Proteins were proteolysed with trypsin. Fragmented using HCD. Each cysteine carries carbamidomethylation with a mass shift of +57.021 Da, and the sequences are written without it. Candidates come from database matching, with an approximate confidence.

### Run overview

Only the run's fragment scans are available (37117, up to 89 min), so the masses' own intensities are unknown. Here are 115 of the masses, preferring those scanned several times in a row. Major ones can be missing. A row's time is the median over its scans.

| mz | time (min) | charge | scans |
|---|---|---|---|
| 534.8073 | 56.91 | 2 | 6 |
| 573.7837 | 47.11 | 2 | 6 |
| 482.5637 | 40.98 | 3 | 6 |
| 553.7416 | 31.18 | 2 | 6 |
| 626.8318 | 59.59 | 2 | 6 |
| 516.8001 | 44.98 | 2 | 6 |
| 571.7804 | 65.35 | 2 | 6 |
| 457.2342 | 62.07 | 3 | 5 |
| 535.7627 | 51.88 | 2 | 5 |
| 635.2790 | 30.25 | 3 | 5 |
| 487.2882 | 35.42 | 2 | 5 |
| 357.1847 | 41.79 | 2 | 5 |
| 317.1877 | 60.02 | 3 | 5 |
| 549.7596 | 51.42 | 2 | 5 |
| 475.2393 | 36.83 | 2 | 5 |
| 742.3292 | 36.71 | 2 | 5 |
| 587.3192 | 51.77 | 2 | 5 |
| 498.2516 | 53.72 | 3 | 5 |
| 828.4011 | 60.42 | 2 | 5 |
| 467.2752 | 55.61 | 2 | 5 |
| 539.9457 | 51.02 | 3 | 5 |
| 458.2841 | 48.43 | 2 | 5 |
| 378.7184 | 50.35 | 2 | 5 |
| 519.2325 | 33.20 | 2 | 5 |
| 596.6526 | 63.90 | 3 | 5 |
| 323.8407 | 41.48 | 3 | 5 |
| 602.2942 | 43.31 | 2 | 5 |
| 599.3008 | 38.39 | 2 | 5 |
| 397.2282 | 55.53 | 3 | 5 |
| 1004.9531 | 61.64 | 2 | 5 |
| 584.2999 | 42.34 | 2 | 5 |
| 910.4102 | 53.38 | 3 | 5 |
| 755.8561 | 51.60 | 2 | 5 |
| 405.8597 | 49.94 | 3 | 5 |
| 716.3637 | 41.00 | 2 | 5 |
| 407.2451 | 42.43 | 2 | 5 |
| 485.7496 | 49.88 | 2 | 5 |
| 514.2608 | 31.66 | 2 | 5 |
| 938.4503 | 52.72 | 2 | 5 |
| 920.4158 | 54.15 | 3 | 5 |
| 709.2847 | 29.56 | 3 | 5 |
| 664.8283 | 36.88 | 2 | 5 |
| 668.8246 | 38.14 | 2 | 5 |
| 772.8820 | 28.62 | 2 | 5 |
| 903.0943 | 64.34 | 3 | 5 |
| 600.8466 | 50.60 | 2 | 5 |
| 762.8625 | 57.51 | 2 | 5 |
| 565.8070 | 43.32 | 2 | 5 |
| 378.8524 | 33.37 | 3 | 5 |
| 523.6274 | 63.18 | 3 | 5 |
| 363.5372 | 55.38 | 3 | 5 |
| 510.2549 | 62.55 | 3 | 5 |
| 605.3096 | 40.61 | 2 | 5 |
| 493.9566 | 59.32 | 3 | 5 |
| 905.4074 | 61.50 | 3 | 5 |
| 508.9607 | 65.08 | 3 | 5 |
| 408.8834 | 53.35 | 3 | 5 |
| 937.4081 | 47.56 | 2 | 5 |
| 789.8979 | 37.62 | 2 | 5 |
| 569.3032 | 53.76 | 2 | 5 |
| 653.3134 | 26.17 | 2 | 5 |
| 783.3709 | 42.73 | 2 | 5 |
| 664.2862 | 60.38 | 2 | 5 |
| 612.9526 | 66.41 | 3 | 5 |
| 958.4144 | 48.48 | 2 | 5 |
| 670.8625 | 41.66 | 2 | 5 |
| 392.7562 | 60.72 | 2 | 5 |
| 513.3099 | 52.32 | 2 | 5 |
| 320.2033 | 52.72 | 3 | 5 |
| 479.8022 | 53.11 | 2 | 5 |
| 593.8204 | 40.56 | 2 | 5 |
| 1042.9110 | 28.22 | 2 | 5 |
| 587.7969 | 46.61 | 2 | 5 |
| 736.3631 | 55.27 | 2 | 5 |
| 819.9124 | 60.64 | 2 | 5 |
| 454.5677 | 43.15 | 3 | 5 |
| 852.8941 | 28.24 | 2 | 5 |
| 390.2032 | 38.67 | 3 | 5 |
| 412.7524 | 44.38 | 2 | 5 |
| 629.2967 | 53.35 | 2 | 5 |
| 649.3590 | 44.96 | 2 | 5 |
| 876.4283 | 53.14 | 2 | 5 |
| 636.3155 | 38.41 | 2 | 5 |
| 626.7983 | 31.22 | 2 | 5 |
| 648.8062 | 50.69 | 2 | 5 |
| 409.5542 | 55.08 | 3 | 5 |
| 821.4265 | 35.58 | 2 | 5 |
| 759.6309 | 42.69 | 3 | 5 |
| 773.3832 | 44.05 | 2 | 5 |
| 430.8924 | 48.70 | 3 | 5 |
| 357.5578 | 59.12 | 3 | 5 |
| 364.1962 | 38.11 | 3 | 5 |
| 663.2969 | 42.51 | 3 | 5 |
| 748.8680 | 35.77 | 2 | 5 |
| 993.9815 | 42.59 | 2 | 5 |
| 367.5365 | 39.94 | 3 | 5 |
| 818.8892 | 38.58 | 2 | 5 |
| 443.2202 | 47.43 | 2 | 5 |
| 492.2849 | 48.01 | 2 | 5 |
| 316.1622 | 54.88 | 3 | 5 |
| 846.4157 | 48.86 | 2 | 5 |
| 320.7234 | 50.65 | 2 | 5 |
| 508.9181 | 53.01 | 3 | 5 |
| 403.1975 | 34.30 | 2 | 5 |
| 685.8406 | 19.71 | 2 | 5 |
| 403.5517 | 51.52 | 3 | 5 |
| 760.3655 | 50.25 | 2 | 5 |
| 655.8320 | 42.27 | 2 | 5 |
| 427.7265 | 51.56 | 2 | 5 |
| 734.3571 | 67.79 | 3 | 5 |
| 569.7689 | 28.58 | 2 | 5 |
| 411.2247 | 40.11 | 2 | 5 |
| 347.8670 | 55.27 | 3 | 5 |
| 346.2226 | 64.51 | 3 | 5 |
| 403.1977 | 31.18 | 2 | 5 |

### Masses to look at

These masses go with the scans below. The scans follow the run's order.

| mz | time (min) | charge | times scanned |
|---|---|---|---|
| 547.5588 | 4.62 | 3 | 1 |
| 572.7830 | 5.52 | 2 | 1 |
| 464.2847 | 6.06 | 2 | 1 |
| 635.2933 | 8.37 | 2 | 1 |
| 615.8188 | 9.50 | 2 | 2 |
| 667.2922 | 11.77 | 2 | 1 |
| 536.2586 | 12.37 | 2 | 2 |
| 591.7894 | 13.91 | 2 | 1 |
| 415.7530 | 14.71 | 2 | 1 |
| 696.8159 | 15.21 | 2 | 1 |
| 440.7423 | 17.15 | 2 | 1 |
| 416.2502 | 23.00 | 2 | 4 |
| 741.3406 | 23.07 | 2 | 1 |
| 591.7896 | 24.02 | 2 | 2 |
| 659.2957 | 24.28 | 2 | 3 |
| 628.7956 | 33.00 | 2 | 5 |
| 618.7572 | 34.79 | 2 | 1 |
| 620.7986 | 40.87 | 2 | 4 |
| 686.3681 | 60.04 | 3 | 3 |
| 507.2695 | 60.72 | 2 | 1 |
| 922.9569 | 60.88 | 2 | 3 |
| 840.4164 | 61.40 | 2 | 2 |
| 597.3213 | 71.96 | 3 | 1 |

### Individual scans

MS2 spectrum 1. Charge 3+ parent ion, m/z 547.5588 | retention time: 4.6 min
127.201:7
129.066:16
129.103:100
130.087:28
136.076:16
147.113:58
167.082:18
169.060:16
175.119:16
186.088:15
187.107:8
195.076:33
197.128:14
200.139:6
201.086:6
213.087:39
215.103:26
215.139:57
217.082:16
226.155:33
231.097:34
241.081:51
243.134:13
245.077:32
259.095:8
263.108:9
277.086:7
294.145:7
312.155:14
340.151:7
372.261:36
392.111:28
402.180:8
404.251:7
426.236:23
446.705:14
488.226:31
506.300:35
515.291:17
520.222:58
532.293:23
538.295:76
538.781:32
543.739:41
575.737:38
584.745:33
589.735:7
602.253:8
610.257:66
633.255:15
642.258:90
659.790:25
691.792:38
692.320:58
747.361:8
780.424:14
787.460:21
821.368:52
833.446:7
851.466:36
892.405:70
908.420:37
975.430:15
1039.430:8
Fragment ions:
m/z 129.103: y1-H2O
m/z 642.258: y10++
m/z 892.405: y7
m/z 610.257: y10-CH4SO++
m/z 147.113: y1
m/z 692.320: y5
m/z 520.222: y8++
m/z 821.368: y6
m/z 241.081: b2-H2O
m/z 575.737: y9-H2O++
m/z 691.792: y11++
m/z 372.261: y3
m/z 231.097: a2
m/z 584.745: y9++
m/z 226.155: internal PK
m/z 245.077: internal DE
m/z 488.226: y8-CH4SO++
m/z 130.087: y1-NH3
m/z 392.111: internal DEM[Oxidation]
m/z 215.103: internal VD
m/z 659.790: y11-CH4SO++
m/z 532.293: y4
m/z 217.082: internal DE-CO
m/z 633.255: y10-H2O++
m/z 446.705: y7++
m/z 1039.430: y8
m/z 187.107: internal VD-CO
m/z 259.095: b2
m/z 402.180: y6-H2O++
m/z 277.086: internal EM[Oxidation]
m/z 340.151: b3-H2O
m/z 201.086: internal AE
Call: EEVDEM[Oxidation]AECCPKK, confident

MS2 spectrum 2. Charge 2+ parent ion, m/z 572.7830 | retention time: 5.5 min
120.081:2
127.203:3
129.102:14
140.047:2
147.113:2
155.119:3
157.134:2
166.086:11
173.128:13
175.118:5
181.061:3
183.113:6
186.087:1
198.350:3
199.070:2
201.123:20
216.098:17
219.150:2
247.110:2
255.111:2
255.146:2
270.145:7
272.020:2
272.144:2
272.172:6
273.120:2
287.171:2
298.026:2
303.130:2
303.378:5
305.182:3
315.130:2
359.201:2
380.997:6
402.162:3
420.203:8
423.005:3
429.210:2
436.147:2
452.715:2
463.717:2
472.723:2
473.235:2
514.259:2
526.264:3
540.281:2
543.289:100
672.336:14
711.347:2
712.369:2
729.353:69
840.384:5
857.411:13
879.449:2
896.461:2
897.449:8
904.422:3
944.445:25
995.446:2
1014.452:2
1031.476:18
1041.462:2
Fragment ions:
m/z 543.289: y5
m/z 729.353: y7
m/z 944.445: y9
m/z 201.123: b2
m/z 1031.476: y10
m/z 216.098: internal SQ
m/z 672.336: y6
m/z 857.411: y8
m/z 173.128: a2
m/z 420.203: y8-H2O++
m/z 270.145: b3-H2O
m/z 183.113: b2-H2O
m/z 272.172: y2
m/z 175.118: y1
m/z 840.384: y8-NH3
m/z 526.264: y5-NH3
m/z 402.162: internal SQGE
m/z 273.120: internal SQG
m/z 463.717: y9-H2O++
m/z 315.130: internal QGE
m/z 429.210: y8++
m/z 272.144: y5++
m/z 711.347: y7-H2O
m/z 255.146: y2-NH3
m/z 1014.452: y10-NH3
m/z 473.235: b5
m/z 472.723: y9++
m/z 359.201: y3
m/z 303.130: internal SSQ
m/z 186.087: internal QG
Call: LSSQGEPSSPR, confident

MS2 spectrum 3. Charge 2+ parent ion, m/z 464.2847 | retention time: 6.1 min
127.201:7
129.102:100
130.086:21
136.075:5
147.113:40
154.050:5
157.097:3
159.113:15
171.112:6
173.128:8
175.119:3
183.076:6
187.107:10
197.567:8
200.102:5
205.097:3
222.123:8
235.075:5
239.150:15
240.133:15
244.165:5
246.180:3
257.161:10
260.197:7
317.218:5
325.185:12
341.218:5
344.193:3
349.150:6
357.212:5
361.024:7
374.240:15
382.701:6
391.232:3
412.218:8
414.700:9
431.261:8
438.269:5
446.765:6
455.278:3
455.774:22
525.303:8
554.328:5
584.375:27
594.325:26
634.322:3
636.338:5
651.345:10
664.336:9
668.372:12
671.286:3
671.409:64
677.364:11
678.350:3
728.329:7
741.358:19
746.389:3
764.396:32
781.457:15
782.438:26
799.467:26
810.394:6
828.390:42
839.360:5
Fragment ions:
m/z 129.102: y1-H2O
m/z 671.409: y6
m/z 147.113: y1
m/z 584.375: y5
m/z 799.467: y7
m/z 782.438: y7-NH3
m/z 455.774: parent-NH3++
m/z 130.086: y1-NH3
m/z 374.240: y3
m/z 781.457: b7
m/z 240.133: b2-NH3
m/z 239.150: b2-H2O
m/z 668.372: b6
m/z 325.185: internal PIN
m/z 651.345: b6-NH3
m/z 257.161: b2
m/z 412.218: internal SPIN
m/z 260.197: y2
m/z 554.328: b5
m/z 341.218: internal INI
m/z 357.212: y3-NH3
m/z 244.165: y4++
m/z 438.269: internal PINI
m/z 344.193: b3
m/z 455.278: parent-H2O++
m/z 391.232: b7++
Call: KQSPINIK, confident

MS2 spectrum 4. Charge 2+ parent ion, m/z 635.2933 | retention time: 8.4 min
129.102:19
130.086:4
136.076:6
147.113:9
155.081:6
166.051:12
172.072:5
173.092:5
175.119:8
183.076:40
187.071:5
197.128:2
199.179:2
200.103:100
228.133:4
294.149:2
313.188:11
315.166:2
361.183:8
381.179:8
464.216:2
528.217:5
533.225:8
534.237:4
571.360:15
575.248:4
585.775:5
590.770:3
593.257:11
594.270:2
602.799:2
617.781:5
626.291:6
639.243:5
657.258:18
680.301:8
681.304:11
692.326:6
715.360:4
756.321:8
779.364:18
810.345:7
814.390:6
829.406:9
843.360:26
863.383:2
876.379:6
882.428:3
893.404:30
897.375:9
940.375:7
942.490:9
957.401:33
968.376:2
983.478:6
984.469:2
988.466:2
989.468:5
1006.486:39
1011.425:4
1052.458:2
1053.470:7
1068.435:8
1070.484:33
Fragment ions:
m/z 200.103: b2
m/z 183.076: b2-NH3
m/z 1006.486: y9-CH4SO
m/z 1070.484: y9
m/z 957.401: y8
m/z 893.404: y8-CH4SO
m/z 843.360: y7
m/z 129.102: y1-H2O
m/z 657.258: y5
m/z 779.364: y7-CH4SO
m/z 593.257: y5-CH4SO
m/z 313.188: b3
m/z 147.113: y1
m/z 756.321: y6
m/z 381.179: y3
m/z 940.375: y8-NH3
m/z 1053.470: y9-NH3
m/z 692.326: y6-CH4SO
m/z 626.291: parent-H2O++
m/z 639.243: y5-H2O
m/z 528.217: y4
m/z 130.086: y1-NH3
m/z 228.133: internal LN
m/z 590.770: y10-H2O++
m/z 464.216: y4-CH4SO
m/z 315.166: internal LNS
m/z 294.149: y2
Call: AQLNSVEM[Oxidation]SM[Oxidation]K, confident

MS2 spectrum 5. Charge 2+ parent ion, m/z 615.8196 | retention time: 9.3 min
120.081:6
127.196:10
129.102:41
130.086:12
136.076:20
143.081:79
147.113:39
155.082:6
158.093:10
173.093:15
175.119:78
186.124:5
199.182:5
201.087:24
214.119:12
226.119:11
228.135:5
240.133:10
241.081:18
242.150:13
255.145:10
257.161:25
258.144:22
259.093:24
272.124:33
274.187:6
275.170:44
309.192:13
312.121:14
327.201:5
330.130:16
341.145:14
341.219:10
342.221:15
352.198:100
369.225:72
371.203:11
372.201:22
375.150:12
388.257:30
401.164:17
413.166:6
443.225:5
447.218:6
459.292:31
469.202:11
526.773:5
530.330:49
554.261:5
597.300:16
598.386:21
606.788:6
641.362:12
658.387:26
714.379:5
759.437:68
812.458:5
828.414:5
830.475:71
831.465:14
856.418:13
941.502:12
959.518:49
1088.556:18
Fragment ions:
m/z 143.081: b2
m/z 830.475: y8
m/z 759.437: y7
m/z 530.330: y5
m/z 959.518: y9
m/z 275.170: y2
m/z 129.102: y1-H2O
m/z 147.113: y1
m/z 272.124: b3
m/z 459.292: y4
m/z 388.257: y3
m/z 658.387: y6
m/z 257.161: y2-H2O
m/z 259.093: internal EE
m/z 201.087: internal AE
m/z 258.144: y2-NH3
m/z 241.081: internal EE-H2O
m/z 1088.556: y10
m/z 401.164: b4
m/z 330.130: internal AEE
m/z 173.093: internal AT
m/z 312.121: internal AEE-H2O
m/z 242.150: internal IQ
m/z 130.086: y1-NH3
m/z 941.502: y9-H2O
m/z 641.362: y6-NH3
m/z 155.082: internal AT-H2O
m/z 812.458: y8-H2O
Call: AAEEATQAAIQK, confident

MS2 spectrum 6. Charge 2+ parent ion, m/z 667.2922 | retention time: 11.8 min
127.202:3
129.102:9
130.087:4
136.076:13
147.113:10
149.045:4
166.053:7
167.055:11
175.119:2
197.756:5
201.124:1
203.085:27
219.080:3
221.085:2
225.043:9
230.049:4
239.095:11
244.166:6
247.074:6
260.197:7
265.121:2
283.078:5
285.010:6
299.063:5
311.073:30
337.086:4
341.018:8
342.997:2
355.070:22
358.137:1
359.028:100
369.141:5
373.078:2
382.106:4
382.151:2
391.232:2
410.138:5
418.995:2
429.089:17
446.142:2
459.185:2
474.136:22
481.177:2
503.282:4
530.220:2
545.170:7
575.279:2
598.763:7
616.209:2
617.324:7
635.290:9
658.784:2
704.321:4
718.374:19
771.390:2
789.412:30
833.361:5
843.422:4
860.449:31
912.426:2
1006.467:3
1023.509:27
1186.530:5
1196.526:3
Fragment ions:
m/z 860.449: y8
m/z 311.073: b2
m/z 789.412: y7
m/z 1023.509: y9
m/z 474.136: b3
m/z 718.374: y6
m/z 136.076: Y immonium
m/z 147.113: y1
m/z 635.290: parent-CH4SO++
m/z 129.102: y1-H2O
m/z 617.324: y5
m/z 545.170: b4
m/z 260.197: y2
m/z 247.074: b2-CH4SO
m/z 283.078: a2
m/z 410.138: b3-CH4SO
m/z 1186.530: y10
m/z 130.087: y1-NH3
m/z 843.422: y8-NH3
m/z 503.282: y4
m/z 446.142: a3
m/z 658.784: parent-NH3++
m/z 459.185: internal TNNE
m/z 481.177: b4-CH4SO
m/z 771.390: y7-H2O
m/z 616.209: b5
m/z 358.137: internal NNE
Call: M[Oxidation]M[Dioxidation]YAATNNELK, probable

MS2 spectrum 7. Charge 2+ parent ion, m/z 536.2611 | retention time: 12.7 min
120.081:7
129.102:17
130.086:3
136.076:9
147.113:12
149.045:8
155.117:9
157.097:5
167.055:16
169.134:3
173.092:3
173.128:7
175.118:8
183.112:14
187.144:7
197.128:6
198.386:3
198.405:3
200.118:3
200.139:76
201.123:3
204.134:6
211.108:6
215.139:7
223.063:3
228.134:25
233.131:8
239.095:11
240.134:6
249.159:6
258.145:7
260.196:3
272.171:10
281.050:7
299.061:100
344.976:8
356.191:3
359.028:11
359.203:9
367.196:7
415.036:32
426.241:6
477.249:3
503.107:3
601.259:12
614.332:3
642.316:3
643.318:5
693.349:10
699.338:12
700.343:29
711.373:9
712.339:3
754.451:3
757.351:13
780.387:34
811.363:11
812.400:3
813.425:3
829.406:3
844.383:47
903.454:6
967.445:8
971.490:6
Fragment ions:
m/z 200.139: a2
m/z 844.383: y8
m/z 780.387: y8-CH4SO
m/z 228.134: b2
m/z 129.102: y1-H2O
m/z 757.351: y7
m/z 601.259: y5
m/z 147.113: y1
m/z 136.076: Y immonium
m/z 367.196: y3
m/z 258.145: internal LSG
m/z 204.134: y2
m/z 240.134: internal LSG-H2O
m/z 211.108: b2-NH3
m/z 130.086: y1-NH3
Call: NLSGVSM[Oxidation]YGK, confident

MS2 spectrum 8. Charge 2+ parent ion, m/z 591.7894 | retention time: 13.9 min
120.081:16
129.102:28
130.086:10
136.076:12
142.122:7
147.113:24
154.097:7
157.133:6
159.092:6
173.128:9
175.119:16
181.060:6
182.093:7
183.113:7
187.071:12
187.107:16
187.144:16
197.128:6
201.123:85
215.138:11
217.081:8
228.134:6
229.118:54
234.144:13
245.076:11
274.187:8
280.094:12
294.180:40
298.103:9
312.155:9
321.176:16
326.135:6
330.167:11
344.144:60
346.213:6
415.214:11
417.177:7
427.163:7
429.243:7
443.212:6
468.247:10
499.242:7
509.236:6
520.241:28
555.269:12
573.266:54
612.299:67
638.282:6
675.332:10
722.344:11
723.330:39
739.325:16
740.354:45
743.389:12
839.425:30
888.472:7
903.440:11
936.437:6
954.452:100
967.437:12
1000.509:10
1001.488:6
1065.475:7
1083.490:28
Fragment ions:
m/z 954.452: y9
m/z 201.123: a2
m/z 612.299: y6
m/z 344.144: b3
m/z 229.118: b2
m/z 740.354: y7
m/z 723.330: y7-NH3
m/z 839.425: y8
m/z 1083.490: y10
m/z 129.102: y1-H2O
m/z 147.113: y1
m/z 321.176: y3
m/z 120.081: F immonium
m/z 234.144: y2
m/z 722.344: y7-H2O
m/z 245.076: internal ED
m/z 130.086: y1-NH3
m/z 468.247: y4
m/z 217.081: internal ED-CO
m/z 1065.475: y10-H2O
m/z 936.437: y9-H2O
m/z 228.134: internal VQ
m/z 443.212: b4
m/z 326.135: b3-H2O
Call: VEDVQGSFSSK, confident

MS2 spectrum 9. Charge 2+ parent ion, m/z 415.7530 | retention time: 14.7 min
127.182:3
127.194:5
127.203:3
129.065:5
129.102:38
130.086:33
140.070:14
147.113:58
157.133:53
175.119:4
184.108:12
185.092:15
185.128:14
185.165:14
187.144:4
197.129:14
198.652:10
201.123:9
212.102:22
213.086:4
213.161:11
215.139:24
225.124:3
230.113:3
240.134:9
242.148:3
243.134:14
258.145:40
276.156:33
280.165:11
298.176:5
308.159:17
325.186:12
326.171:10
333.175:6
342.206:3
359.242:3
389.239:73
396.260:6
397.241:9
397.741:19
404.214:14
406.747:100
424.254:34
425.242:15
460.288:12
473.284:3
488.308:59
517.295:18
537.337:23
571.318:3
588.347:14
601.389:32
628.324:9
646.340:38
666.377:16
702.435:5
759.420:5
Fragment ions:
m/z 406.747: parent-H2O++
m/z 389.239: y3
m/z 488.308: y4
m/z 147.113: y1
m/z 258.145: y2-H2O
m/z 129.102: y1-H2O
m/z 424.254: b4-H2O
m/z 276.156: y2
m/z 130.086: y1-NH3
m/z 601.389: y5
m/z 215.139: internal TI
m/z 537.337: b5-H2O
m/z 212.102: b2-H2O
m/z 666.377: b6-H2O
m/z 425.242: b4-NH3
m/z 185.165: internal IV-CO
m/z 197.129: internal TI-H2O
m/z 243.134: internal LE
m/z 325.186: b3-H2O
m/z 213.161: internal IV
m/z 326.171: b3-NH3
m/z 702.435: y6
m/z 213.086: b2-NH3
m/z 187.144: internal TI-CO
m/z 230.113: b2
m/z 225.124: internal LE-H2O
Call: QTIVLEK, confident

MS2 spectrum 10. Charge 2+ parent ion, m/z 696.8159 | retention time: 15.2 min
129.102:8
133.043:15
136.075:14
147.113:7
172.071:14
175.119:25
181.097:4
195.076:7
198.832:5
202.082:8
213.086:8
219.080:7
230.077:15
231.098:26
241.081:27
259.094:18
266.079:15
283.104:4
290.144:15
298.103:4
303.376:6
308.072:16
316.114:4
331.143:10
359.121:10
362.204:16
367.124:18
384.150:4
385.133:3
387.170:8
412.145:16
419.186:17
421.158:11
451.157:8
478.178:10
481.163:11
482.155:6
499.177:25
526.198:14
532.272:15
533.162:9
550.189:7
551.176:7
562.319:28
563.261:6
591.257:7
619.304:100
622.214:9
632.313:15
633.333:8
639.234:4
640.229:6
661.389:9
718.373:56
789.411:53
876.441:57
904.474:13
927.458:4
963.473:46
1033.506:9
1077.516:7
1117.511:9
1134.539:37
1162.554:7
Fragment ions:
m/z 562.319: y5
m/z 362.204: y3
m/z 230.077: b2
m/z 904.474: y8
m/z 359.121: b3
m/z 661.389: y6
m/z 1033.506: y9
m/z 202.082: a2
m/z 129.102: y1-H2O
m/z 1162.554: y10
m/z 147.113: y1
Call: NDEEDQVSINTK via the M+1 peak, probable

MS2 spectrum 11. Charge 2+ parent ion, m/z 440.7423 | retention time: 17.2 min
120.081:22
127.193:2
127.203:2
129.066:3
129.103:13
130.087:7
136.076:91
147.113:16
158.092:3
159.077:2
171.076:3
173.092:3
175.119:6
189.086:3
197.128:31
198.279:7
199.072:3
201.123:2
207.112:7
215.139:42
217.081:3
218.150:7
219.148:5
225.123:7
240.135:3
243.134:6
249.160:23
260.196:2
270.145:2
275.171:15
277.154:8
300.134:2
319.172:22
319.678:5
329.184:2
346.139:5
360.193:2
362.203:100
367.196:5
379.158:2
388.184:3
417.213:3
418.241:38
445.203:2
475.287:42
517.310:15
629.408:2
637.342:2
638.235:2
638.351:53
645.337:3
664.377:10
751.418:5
Fragment ions:
m/z 362.203: y4
m/z 136.076: Y immonium
m/z 638.351: y6
m/z 215.139: a2
m/z 475.287: y5
m/z 249.160: internal LY-CO
m/z 147.113: y1
m/z 275.171: y3
m/z 129.103: y1-H2O
m/z 277.154: internal LY
m/z 225.123: b2-H2O
m/z 218.150: y2
m/z 130.087: y1-NH3
m/z 243.134: b2
m/z 319.678: y6++
m/z 173.092: y4-NH3++
m/z 129.066: internal GA
m/z 388.184: b3-H2O
m/z 201.123: y2-NH3
m/z 329.184: internal ISGA
Call: ELYISGAK, probable
Probably mixed in: ESFVVGSR/2 at m/z 440.73, with y1 175.119, b2 217.081, y3 319.172, y4 418.241, y5 517.310, y6 664.377

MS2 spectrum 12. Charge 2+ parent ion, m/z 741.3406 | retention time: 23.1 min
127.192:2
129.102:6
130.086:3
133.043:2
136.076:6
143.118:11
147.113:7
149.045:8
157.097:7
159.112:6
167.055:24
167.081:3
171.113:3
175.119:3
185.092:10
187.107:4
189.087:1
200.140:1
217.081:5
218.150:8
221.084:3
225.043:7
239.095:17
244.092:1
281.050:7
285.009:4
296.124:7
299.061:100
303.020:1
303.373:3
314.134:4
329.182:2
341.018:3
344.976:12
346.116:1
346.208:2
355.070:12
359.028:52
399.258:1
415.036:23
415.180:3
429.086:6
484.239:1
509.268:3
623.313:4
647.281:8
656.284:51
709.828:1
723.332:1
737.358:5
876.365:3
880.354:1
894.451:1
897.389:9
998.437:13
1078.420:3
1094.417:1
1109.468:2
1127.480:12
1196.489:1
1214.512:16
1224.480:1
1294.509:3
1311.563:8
Fragment ions:
m/z 656.284: y11++
m/z 1214.512: y10
m/z 998.437: y8
m/z 1127.480: y9
m/z 143.118: a2
m/z 897.389: y7
m/z 1311.563: y11
m/z 218.150: y2
m/z 647.281: y11-H2O++
m/z 147.113: y1
m/z 296.124: internal PSE-H2O
m/z 129.102: y1-H2O
m/z 136.076: Y immonium
m/z 737.358: y6
m/z 623.313: y5
m/z 314.134: internal PSE
m/z 130.086: y1-NH3
m/z 415.180: internal PSET
m/z 509.268: y4
m/z 171.113: b2
m/z 346.208: y3
m/z 133.043: C(cam) immonium
m/z 1109.468: y9-H2O
m/z 329.182: y3-NH3
m/z 200.140: y2-H2O
m/z 1196.489: y10-H2O
m/z 880.354: y7-NH3
m/z 484.239: b5
Call: GIPSETCNNYQAK, confident

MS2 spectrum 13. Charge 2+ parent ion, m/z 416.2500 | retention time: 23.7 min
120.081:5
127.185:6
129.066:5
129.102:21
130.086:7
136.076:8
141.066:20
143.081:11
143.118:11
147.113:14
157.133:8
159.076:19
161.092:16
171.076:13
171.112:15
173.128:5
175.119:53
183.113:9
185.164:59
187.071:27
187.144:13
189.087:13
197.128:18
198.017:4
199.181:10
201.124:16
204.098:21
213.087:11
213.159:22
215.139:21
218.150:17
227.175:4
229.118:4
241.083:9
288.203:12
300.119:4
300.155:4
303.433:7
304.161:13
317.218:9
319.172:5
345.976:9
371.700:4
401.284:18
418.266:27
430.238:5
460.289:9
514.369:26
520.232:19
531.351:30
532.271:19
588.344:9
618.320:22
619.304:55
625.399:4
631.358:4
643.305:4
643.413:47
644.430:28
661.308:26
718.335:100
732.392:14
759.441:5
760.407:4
Fragment ions:
m/z 531.351: y5
m/z 644.430: y6
m/z 187.071: b2
m/z 418.266: y4
m/z 129.102: y1-H2O
m/z 159.076: a2
m/z 218.150: y2
m/z 201.124: y2-NH3
m/z 147.113: y1
m/z 317.218: y3
m/z 130.086: y1-NH3
m/z 300.155: b3
Call: ADILTVAK via the M+1 peak, probable

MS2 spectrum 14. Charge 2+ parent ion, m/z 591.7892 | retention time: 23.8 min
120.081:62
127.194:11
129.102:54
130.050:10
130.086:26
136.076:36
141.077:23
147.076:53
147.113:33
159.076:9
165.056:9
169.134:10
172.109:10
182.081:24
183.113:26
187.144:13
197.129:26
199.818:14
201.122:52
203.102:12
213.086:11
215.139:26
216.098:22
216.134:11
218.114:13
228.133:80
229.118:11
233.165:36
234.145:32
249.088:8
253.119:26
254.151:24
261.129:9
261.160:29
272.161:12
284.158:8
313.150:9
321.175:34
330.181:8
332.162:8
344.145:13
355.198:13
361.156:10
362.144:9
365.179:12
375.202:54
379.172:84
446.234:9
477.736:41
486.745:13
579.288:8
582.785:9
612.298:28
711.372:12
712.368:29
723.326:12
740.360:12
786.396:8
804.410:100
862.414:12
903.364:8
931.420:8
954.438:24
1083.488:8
Same precursor as scan 8, but 10 min later. The peaks in common include scan 8's b3, y1, y2, y3, y6, y7, y9 and y10.
Fragment ions:
m/z 120.081: F immonium
m/z 129.102: y1-H2O
m/z 201.122: a2
m/z 477.736: y9++
m/z 321.175: y3
m/z 147.113: y1
m/z 234.145: y2
m/z 612.298: y6
m/z 130.086: y1-NH3
m/z 954.438: y9
m/z 344.145: b3
m/z 740.360: y7
m/z 723.326: y7-NH3
m/z 216.134: y2-H2O
m/z 229.118: b2
m/z 582.785: parent-H2O++
m/z 1083.488: y10
m/z 931.420: b9-H2O
Call: VEDVQGSFSSK, confident

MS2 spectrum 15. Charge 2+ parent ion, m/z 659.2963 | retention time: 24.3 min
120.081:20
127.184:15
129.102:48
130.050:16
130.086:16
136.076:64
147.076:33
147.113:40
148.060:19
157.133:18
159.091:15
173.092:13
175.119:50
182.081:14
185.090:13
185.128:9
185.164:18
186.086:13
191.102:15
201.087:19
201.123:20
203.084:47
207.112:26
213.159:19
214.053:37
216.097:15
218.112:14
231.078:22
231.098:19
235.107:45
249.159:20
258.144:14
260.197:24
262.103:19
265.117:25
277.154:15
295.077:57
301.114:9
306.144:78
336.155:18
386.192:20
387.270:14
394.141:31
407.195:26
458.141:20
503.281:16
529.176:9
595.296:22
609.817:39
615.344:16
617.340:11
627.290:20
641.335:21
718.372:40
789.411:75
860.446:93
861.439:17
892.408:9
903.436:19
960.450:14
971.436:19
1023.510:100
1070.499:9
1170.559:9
Against scan 6, the neutral mass is about 15.99 Da lighter. Shared peaks include scan 6's y1, y2, y4, y6, y7, y8 and y9. Moved by the same mass: that scan's b2 to 295.077, b3 to 458.141, b4 to 529.176.
Fragment ions:
m/z 1023.510: y9
m/z 860.446: y8
m/z 306.144: internal YAA
m/z 789.411: y7
m/z 136.076: Y immonium
m/z 295.077: b2
m/z 129.102: y1-H2O
m/z 147.113: y1
m/z 718.372: y6
m/z 394.141: b3-CH4SO
m/z 407.195: internal YAAT
m/z 260.197: y2
m/z 231.078: b2-CH4SO
m/z 627.290: parent-CH4SO++
m/z 458.141: b3
m/z 503.281: y4
m/z 130.086: y1-NH3
m/z 529.176: b4
Call: M[Oxidation]M[Oxidation]YAATNNELK, confident

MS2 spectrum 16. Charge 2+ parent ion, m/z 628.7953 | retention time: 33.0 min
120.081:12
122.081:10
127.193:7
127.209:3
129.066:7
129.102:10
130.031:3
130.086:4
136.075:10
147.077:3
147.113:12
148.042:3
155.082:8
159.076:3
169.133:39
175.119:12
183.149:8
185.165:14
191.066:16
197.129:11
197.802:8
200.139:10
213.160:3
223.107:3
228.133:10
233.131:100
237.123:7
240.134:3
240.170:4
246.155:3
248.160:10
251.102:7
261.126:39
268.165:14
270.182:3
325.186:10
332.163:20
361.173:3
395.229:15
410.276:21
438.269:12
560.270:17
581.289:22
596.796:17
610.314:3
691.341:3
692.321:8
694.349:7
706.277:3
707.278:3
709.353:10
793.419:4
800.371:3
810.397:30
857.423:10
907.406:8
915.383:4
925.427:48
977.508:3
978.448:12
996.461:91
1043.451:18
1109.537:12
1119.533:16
Fragment ions:
m/z 233.131: a2
m/z 996.461: y9
m/z 925.427: y8
m/z 261.126: b2
m/z 810.397: y7
m/z 581.289: y5
m/z 332.163: b3
m/z 596.796: parent-CH4SO++
m/z 395.229: y3
m/z 268.165: b3-CH4SO
m/z 147.113: y1
m/z 120.081: F immonium
m/z 978.448: y9-H2O
m/z 1109.537: y10
m/z 197.129: b2-CH4SO
m/z 248.160: y2
m/z 129.102: y1-H2O
m/z 709.353: y6
m/z 907.406: y8-H2O
m/z 692.321: y6-NH3
m/z 130.086: y1-NH3
m/z 691.341: y6-H2O
Call: M[Oxidation]LADTQGEFTK, confident

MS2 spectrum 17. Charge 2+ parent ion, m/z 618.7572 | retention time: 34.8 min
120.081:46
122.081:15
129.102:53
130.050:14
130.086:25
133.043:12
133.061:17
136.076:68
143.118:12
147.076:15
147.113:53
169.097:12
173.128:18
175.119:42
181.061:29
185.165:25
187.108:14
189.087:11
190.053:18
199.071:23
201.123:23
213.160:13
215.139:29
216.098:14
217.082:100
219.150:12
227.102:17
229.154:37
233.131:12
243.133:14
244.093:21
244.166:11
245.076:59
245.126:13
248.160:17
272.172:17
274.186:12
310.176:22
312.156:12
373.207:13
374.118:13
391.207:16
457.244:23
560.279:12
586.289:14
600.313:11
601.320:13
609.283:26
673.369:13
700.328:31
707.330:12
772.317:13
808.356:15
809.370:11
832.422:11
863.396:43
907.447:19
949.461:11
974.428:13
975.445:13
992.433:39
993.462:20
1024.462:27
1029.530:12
Fragment ions:
m/z 217.082: a2
m/z 136.076: Y immonium
m/z 245.076: b2
m/z 147.113: y1
m/z 129.102: y1-H2O
m/z 120.081: F immonium
m/z 863.396: y6
m/z 992.433: y7
m/z 700.328: y5
m/z 130.086: y1-NH3
m/z 457.244: y3
m/z 310.176: y2
m/z 586.289: y4
m/z 374.118: b3
m/z 974.428: y7-H2O
Call: DEEYNEFYK, confident

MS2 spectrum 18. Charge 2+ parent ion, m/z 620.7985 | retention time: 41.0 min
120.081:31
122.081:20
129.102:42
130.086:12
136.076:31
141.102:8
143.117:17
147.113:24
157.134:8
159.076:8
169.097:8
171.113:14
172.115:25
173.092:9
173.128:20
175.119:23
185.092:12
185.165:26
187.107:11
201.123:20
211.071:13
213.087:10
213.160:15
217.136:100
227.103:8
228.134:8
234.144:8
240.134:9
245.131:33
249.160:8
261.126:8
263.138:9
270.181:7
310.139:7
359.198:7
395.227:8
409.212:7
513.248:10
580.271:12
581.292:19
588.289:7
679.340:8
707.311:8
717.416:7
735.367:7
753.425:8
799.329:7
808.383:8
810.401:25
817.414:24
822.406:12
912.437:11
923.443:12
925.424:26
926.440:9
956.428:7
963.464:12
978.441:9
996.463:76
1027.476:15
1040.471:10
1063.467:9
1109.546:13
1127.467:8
Relative to scan 16, the neutral mass is about 15.99 Da lighter. Recurring here: that scan's y1, y3, y5, y7, y8, y9 and y10. Shifted by that mass: scan 16's b2 to 245.131.
Fragment ions:
m/z 217.136: a2
m/z 996.463: y9
m/z 129.102: y1-H2O
m/z 245.131: b2
m/z 120.081: F immonium
m/z 925.424: y8
m/z 810.401: y7
m/z 147.113: y1
m/z 581.292: y5
m/z 1109.546: y10
m/z 130.086: y1-NH3
m/z 395.227: y3
Call: MLADTQGEFTK, confident

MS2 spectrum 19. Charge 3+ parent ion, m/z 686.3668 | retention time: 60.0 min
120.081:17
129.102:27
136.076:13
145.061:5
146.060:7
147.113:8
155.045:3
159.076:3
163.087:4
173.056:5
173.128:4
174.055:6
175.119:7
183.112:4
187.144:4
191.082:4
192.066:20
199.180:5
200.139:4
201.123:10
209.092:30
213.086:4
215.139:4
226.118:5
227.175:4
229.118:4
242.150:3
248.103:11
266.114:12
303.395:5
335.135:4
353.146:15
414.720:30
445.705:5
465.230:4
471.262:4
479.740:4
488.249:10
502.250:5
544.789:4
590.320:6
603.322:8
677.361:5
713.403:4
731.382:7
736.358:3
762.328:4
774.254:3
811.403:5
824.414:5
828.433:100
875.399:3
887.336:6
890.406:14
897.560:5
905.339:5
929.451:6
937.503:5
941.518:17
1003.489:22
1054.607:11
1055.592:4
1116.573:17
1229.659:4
Fragment ions:
m/z 828.433: y7
m/z 414.720: y7++
m/z 1003.489: b9
m/z 941.518: y8
m/z 1116.573: b10
m/z 890.406: b8
m/z 1054.607: y9
m/z 603.322: y5
m/z 731.382: y6
m/z 175.119: y1
m/z 199.180: internal II-CO
m/z 226.118: internal PQ
m/z 502.250: b9++
m/z 445.705: b8++
m/z 811.403: y7-NH3
m/z 1229.659: b11
m/z 471.262: y8++
m/z 227.175: internal II
m/z 159.076: internal SA
m/z 242.150: internal QI
Call: IKDSASCQIIIPQNQVSR, probable

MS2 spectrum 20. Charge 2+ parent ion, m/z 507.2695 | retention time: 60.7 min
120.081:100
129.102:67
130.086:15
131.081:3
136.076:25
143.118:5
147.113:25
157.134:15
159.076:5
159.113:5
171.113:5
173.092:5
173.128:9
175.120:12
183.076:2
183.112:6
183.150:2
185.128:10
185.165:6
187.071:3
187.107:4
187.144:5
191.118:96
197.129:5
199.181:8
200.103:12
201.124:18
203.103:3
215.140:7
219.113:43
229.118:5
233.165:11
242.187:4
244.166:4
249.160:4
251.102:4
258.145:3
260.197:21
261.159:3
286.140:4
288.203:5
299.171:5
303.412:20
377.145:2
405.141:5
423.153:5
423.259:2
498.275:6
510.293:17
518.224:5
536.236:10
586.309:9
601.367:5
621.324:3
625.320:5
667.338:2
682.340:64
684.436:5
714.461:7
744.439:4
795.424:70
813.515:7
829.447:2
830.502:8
Fragment ions: -
Call: unknown

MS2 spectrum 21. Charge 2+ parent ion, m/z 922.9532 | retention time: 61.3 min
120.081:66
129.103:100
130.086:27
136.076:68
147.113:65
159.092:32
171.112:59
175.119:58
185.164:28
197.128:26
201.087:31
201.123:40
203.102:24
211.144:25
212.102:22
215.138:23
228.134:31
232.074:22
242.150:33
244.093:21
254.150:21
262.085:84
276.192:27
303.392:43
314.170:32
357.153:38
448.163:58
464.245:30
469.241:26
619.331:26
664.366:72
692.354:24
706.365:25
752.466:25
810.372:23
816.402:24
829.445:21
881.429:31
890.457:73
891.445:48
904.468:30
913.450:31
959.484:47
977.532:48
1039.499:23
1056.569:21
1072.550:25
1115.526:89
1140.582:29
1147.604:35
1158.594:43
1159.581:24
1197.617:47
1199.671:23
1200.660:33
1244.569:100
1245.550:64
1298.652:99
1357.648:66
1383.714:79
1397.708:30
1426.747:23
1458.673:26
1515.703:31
Fragment ions:
m/z 129.103: y1-H2O
m/z 1298.652: y14
m/z 262.085: b2
m/z 136.076: Y immonium
m/z 147.113: y1
m/z 448.163: b3
m/z 977.532: y11
m/z 1197.617: y13
m/z 201.123: y2-NH3
m/z 159.092: W immonium
m/z 1397.708: y15
m/z 1140.582: y12
m/z 130.086: y1-NH3
m/z 619.331: y7
m/z 706.365: y8
Call: TCWVTGYGTLSSGGSLAK, probable

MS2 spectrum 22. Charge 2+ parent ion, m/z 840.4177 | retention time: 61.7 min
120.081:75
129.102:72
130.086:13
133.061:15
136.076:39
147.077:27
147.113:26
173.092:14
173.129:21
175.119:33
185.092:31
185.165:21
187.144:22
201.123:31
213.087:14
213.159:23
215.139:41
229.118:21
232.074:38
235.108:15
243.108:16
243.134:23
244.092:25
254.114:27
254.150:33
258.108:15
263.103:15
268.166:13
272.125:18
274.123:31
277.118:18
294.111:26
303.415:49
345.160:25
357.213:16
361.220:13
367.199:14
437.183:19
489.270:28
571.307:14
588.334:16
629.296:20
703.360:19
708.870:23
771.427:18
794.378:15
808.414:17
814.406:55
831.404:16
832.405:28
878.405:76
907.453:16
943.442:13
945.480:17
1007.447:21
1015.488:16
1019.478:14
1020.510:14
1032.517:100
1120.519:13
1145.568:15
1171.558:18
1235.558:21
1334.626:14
Fragment ions:
m/z 1032.517: y9
m/z 120.081: F immonium
m/z 814.406: y7-H2O
m/z 832.405: y7
m/z 489.270: y4
m/z 254.114: internal PSS-H2O
m/z 244.092: y2-H2O
m/z 708.870: y13++
m/z 629.296: b6-H2O
m/z 703.360: y6
m/z 272.125: internal PSS
m/z 945.480: y8
m/z 588.334: y5
m/z 357.213: internal KVE
m/z 1015.488: y9-NH3
m/z 831.404: parent-NH3++
m/z 263.103: b2
m/z 133.061: y1
m/z 235.108: a2
m/z 571.307: y5-NH3
Call: FDPSSISLEDVKVEN via the M+1 peak, confident

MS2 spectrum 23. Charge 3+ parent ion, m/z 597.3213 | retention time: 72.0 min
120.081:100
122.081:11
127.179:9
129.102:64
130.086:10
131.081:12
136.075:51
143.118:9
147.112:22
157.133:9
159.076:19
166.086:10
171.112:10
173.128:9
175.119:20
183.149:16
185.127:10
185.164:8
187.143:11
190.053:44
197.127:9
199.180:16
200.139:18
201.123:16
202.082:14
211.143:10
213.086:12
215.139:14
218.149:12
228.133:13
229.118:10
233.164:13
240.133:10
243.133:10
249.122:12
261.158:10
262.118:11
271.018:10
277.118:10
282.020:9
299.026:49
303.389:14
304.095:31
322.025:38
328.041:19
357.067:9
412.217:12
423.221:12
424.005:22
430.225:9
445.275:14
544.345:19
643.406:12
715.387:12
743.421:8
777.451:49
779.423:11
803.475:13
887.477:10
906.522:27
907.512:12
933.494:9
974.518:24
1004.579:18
Fragment ions:
m/z 129.102: y1-H2O
m/z 974.518: y9
m/z 147.112: y1
m/z 544.345: y5
m/z 159.076: b2
m/z 200.139: y2-H2O
m/z 201.123: y2-NH3
m/z 445.275: y4
m/z 218.149: y2
m/z 412.217: b5-H2O
m/z 131.081: a2
m/z 643.406: y6
m/z 887.477: y8
m/z 130.086: y1-NH3
m/z 430.225: b5
Call: SAASIISSVSDEVVNIAK, confident

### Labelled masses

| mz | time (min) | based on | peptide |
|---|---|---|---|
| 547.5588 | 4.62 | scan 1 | EEVDEM[Oxidation]AECCPKK |
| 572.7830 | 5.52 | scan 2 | LSSQGEPSSPR |
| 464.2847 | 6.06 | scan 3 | KQSPINIK |
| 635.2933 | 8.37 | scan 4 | AQLNSVEM[Oxidation]SM[Oxidation]K |
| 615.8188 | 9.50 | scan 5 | AAEEATQAAIQK |
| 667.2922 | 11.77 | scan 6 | M[Oxidation]M[Dioxidation]YAATNNELK |
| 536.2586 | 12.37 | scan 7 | NLSGVSM[Oxidation]YGK |
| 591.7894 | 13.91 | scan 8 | VEDVQGSFSSK |
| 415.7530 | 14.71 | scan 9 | QTIVLEK |
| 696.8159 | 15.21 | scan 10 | NDEEDQVSINTK via the M+1 peak |
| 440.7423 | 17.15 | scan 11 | ELYISGAK |
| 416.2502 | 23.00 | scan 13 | ADILTVAK via the M+1 peak |
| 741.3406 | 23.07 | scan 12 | GIPSETCNNYQAK |
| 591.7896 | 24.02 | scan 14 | VEDVQGSFSSK |
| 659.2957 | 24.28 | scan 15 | M[Oxidation]M[Oxidation]YAATNNELK |
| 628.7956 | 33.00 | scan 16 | M[Oxidation]LADTQGEFTK |
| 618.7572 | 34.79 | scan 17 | DEEYNEFYK |
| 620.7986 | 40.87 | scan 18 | MLADTQGEFTK |
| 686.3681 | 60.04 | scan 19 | IKDSASCQIIIPQNQVSR |
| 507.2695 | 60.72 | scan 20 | unknown |
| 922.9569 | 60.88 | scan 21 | TCWVTGYGTLSSGGSLAK |
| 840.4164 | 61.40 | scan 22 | FDPSSISLEDVKVEN via the M+1 peak |
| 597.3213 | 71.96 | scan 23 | SAASIISSVSDEVVNIAK |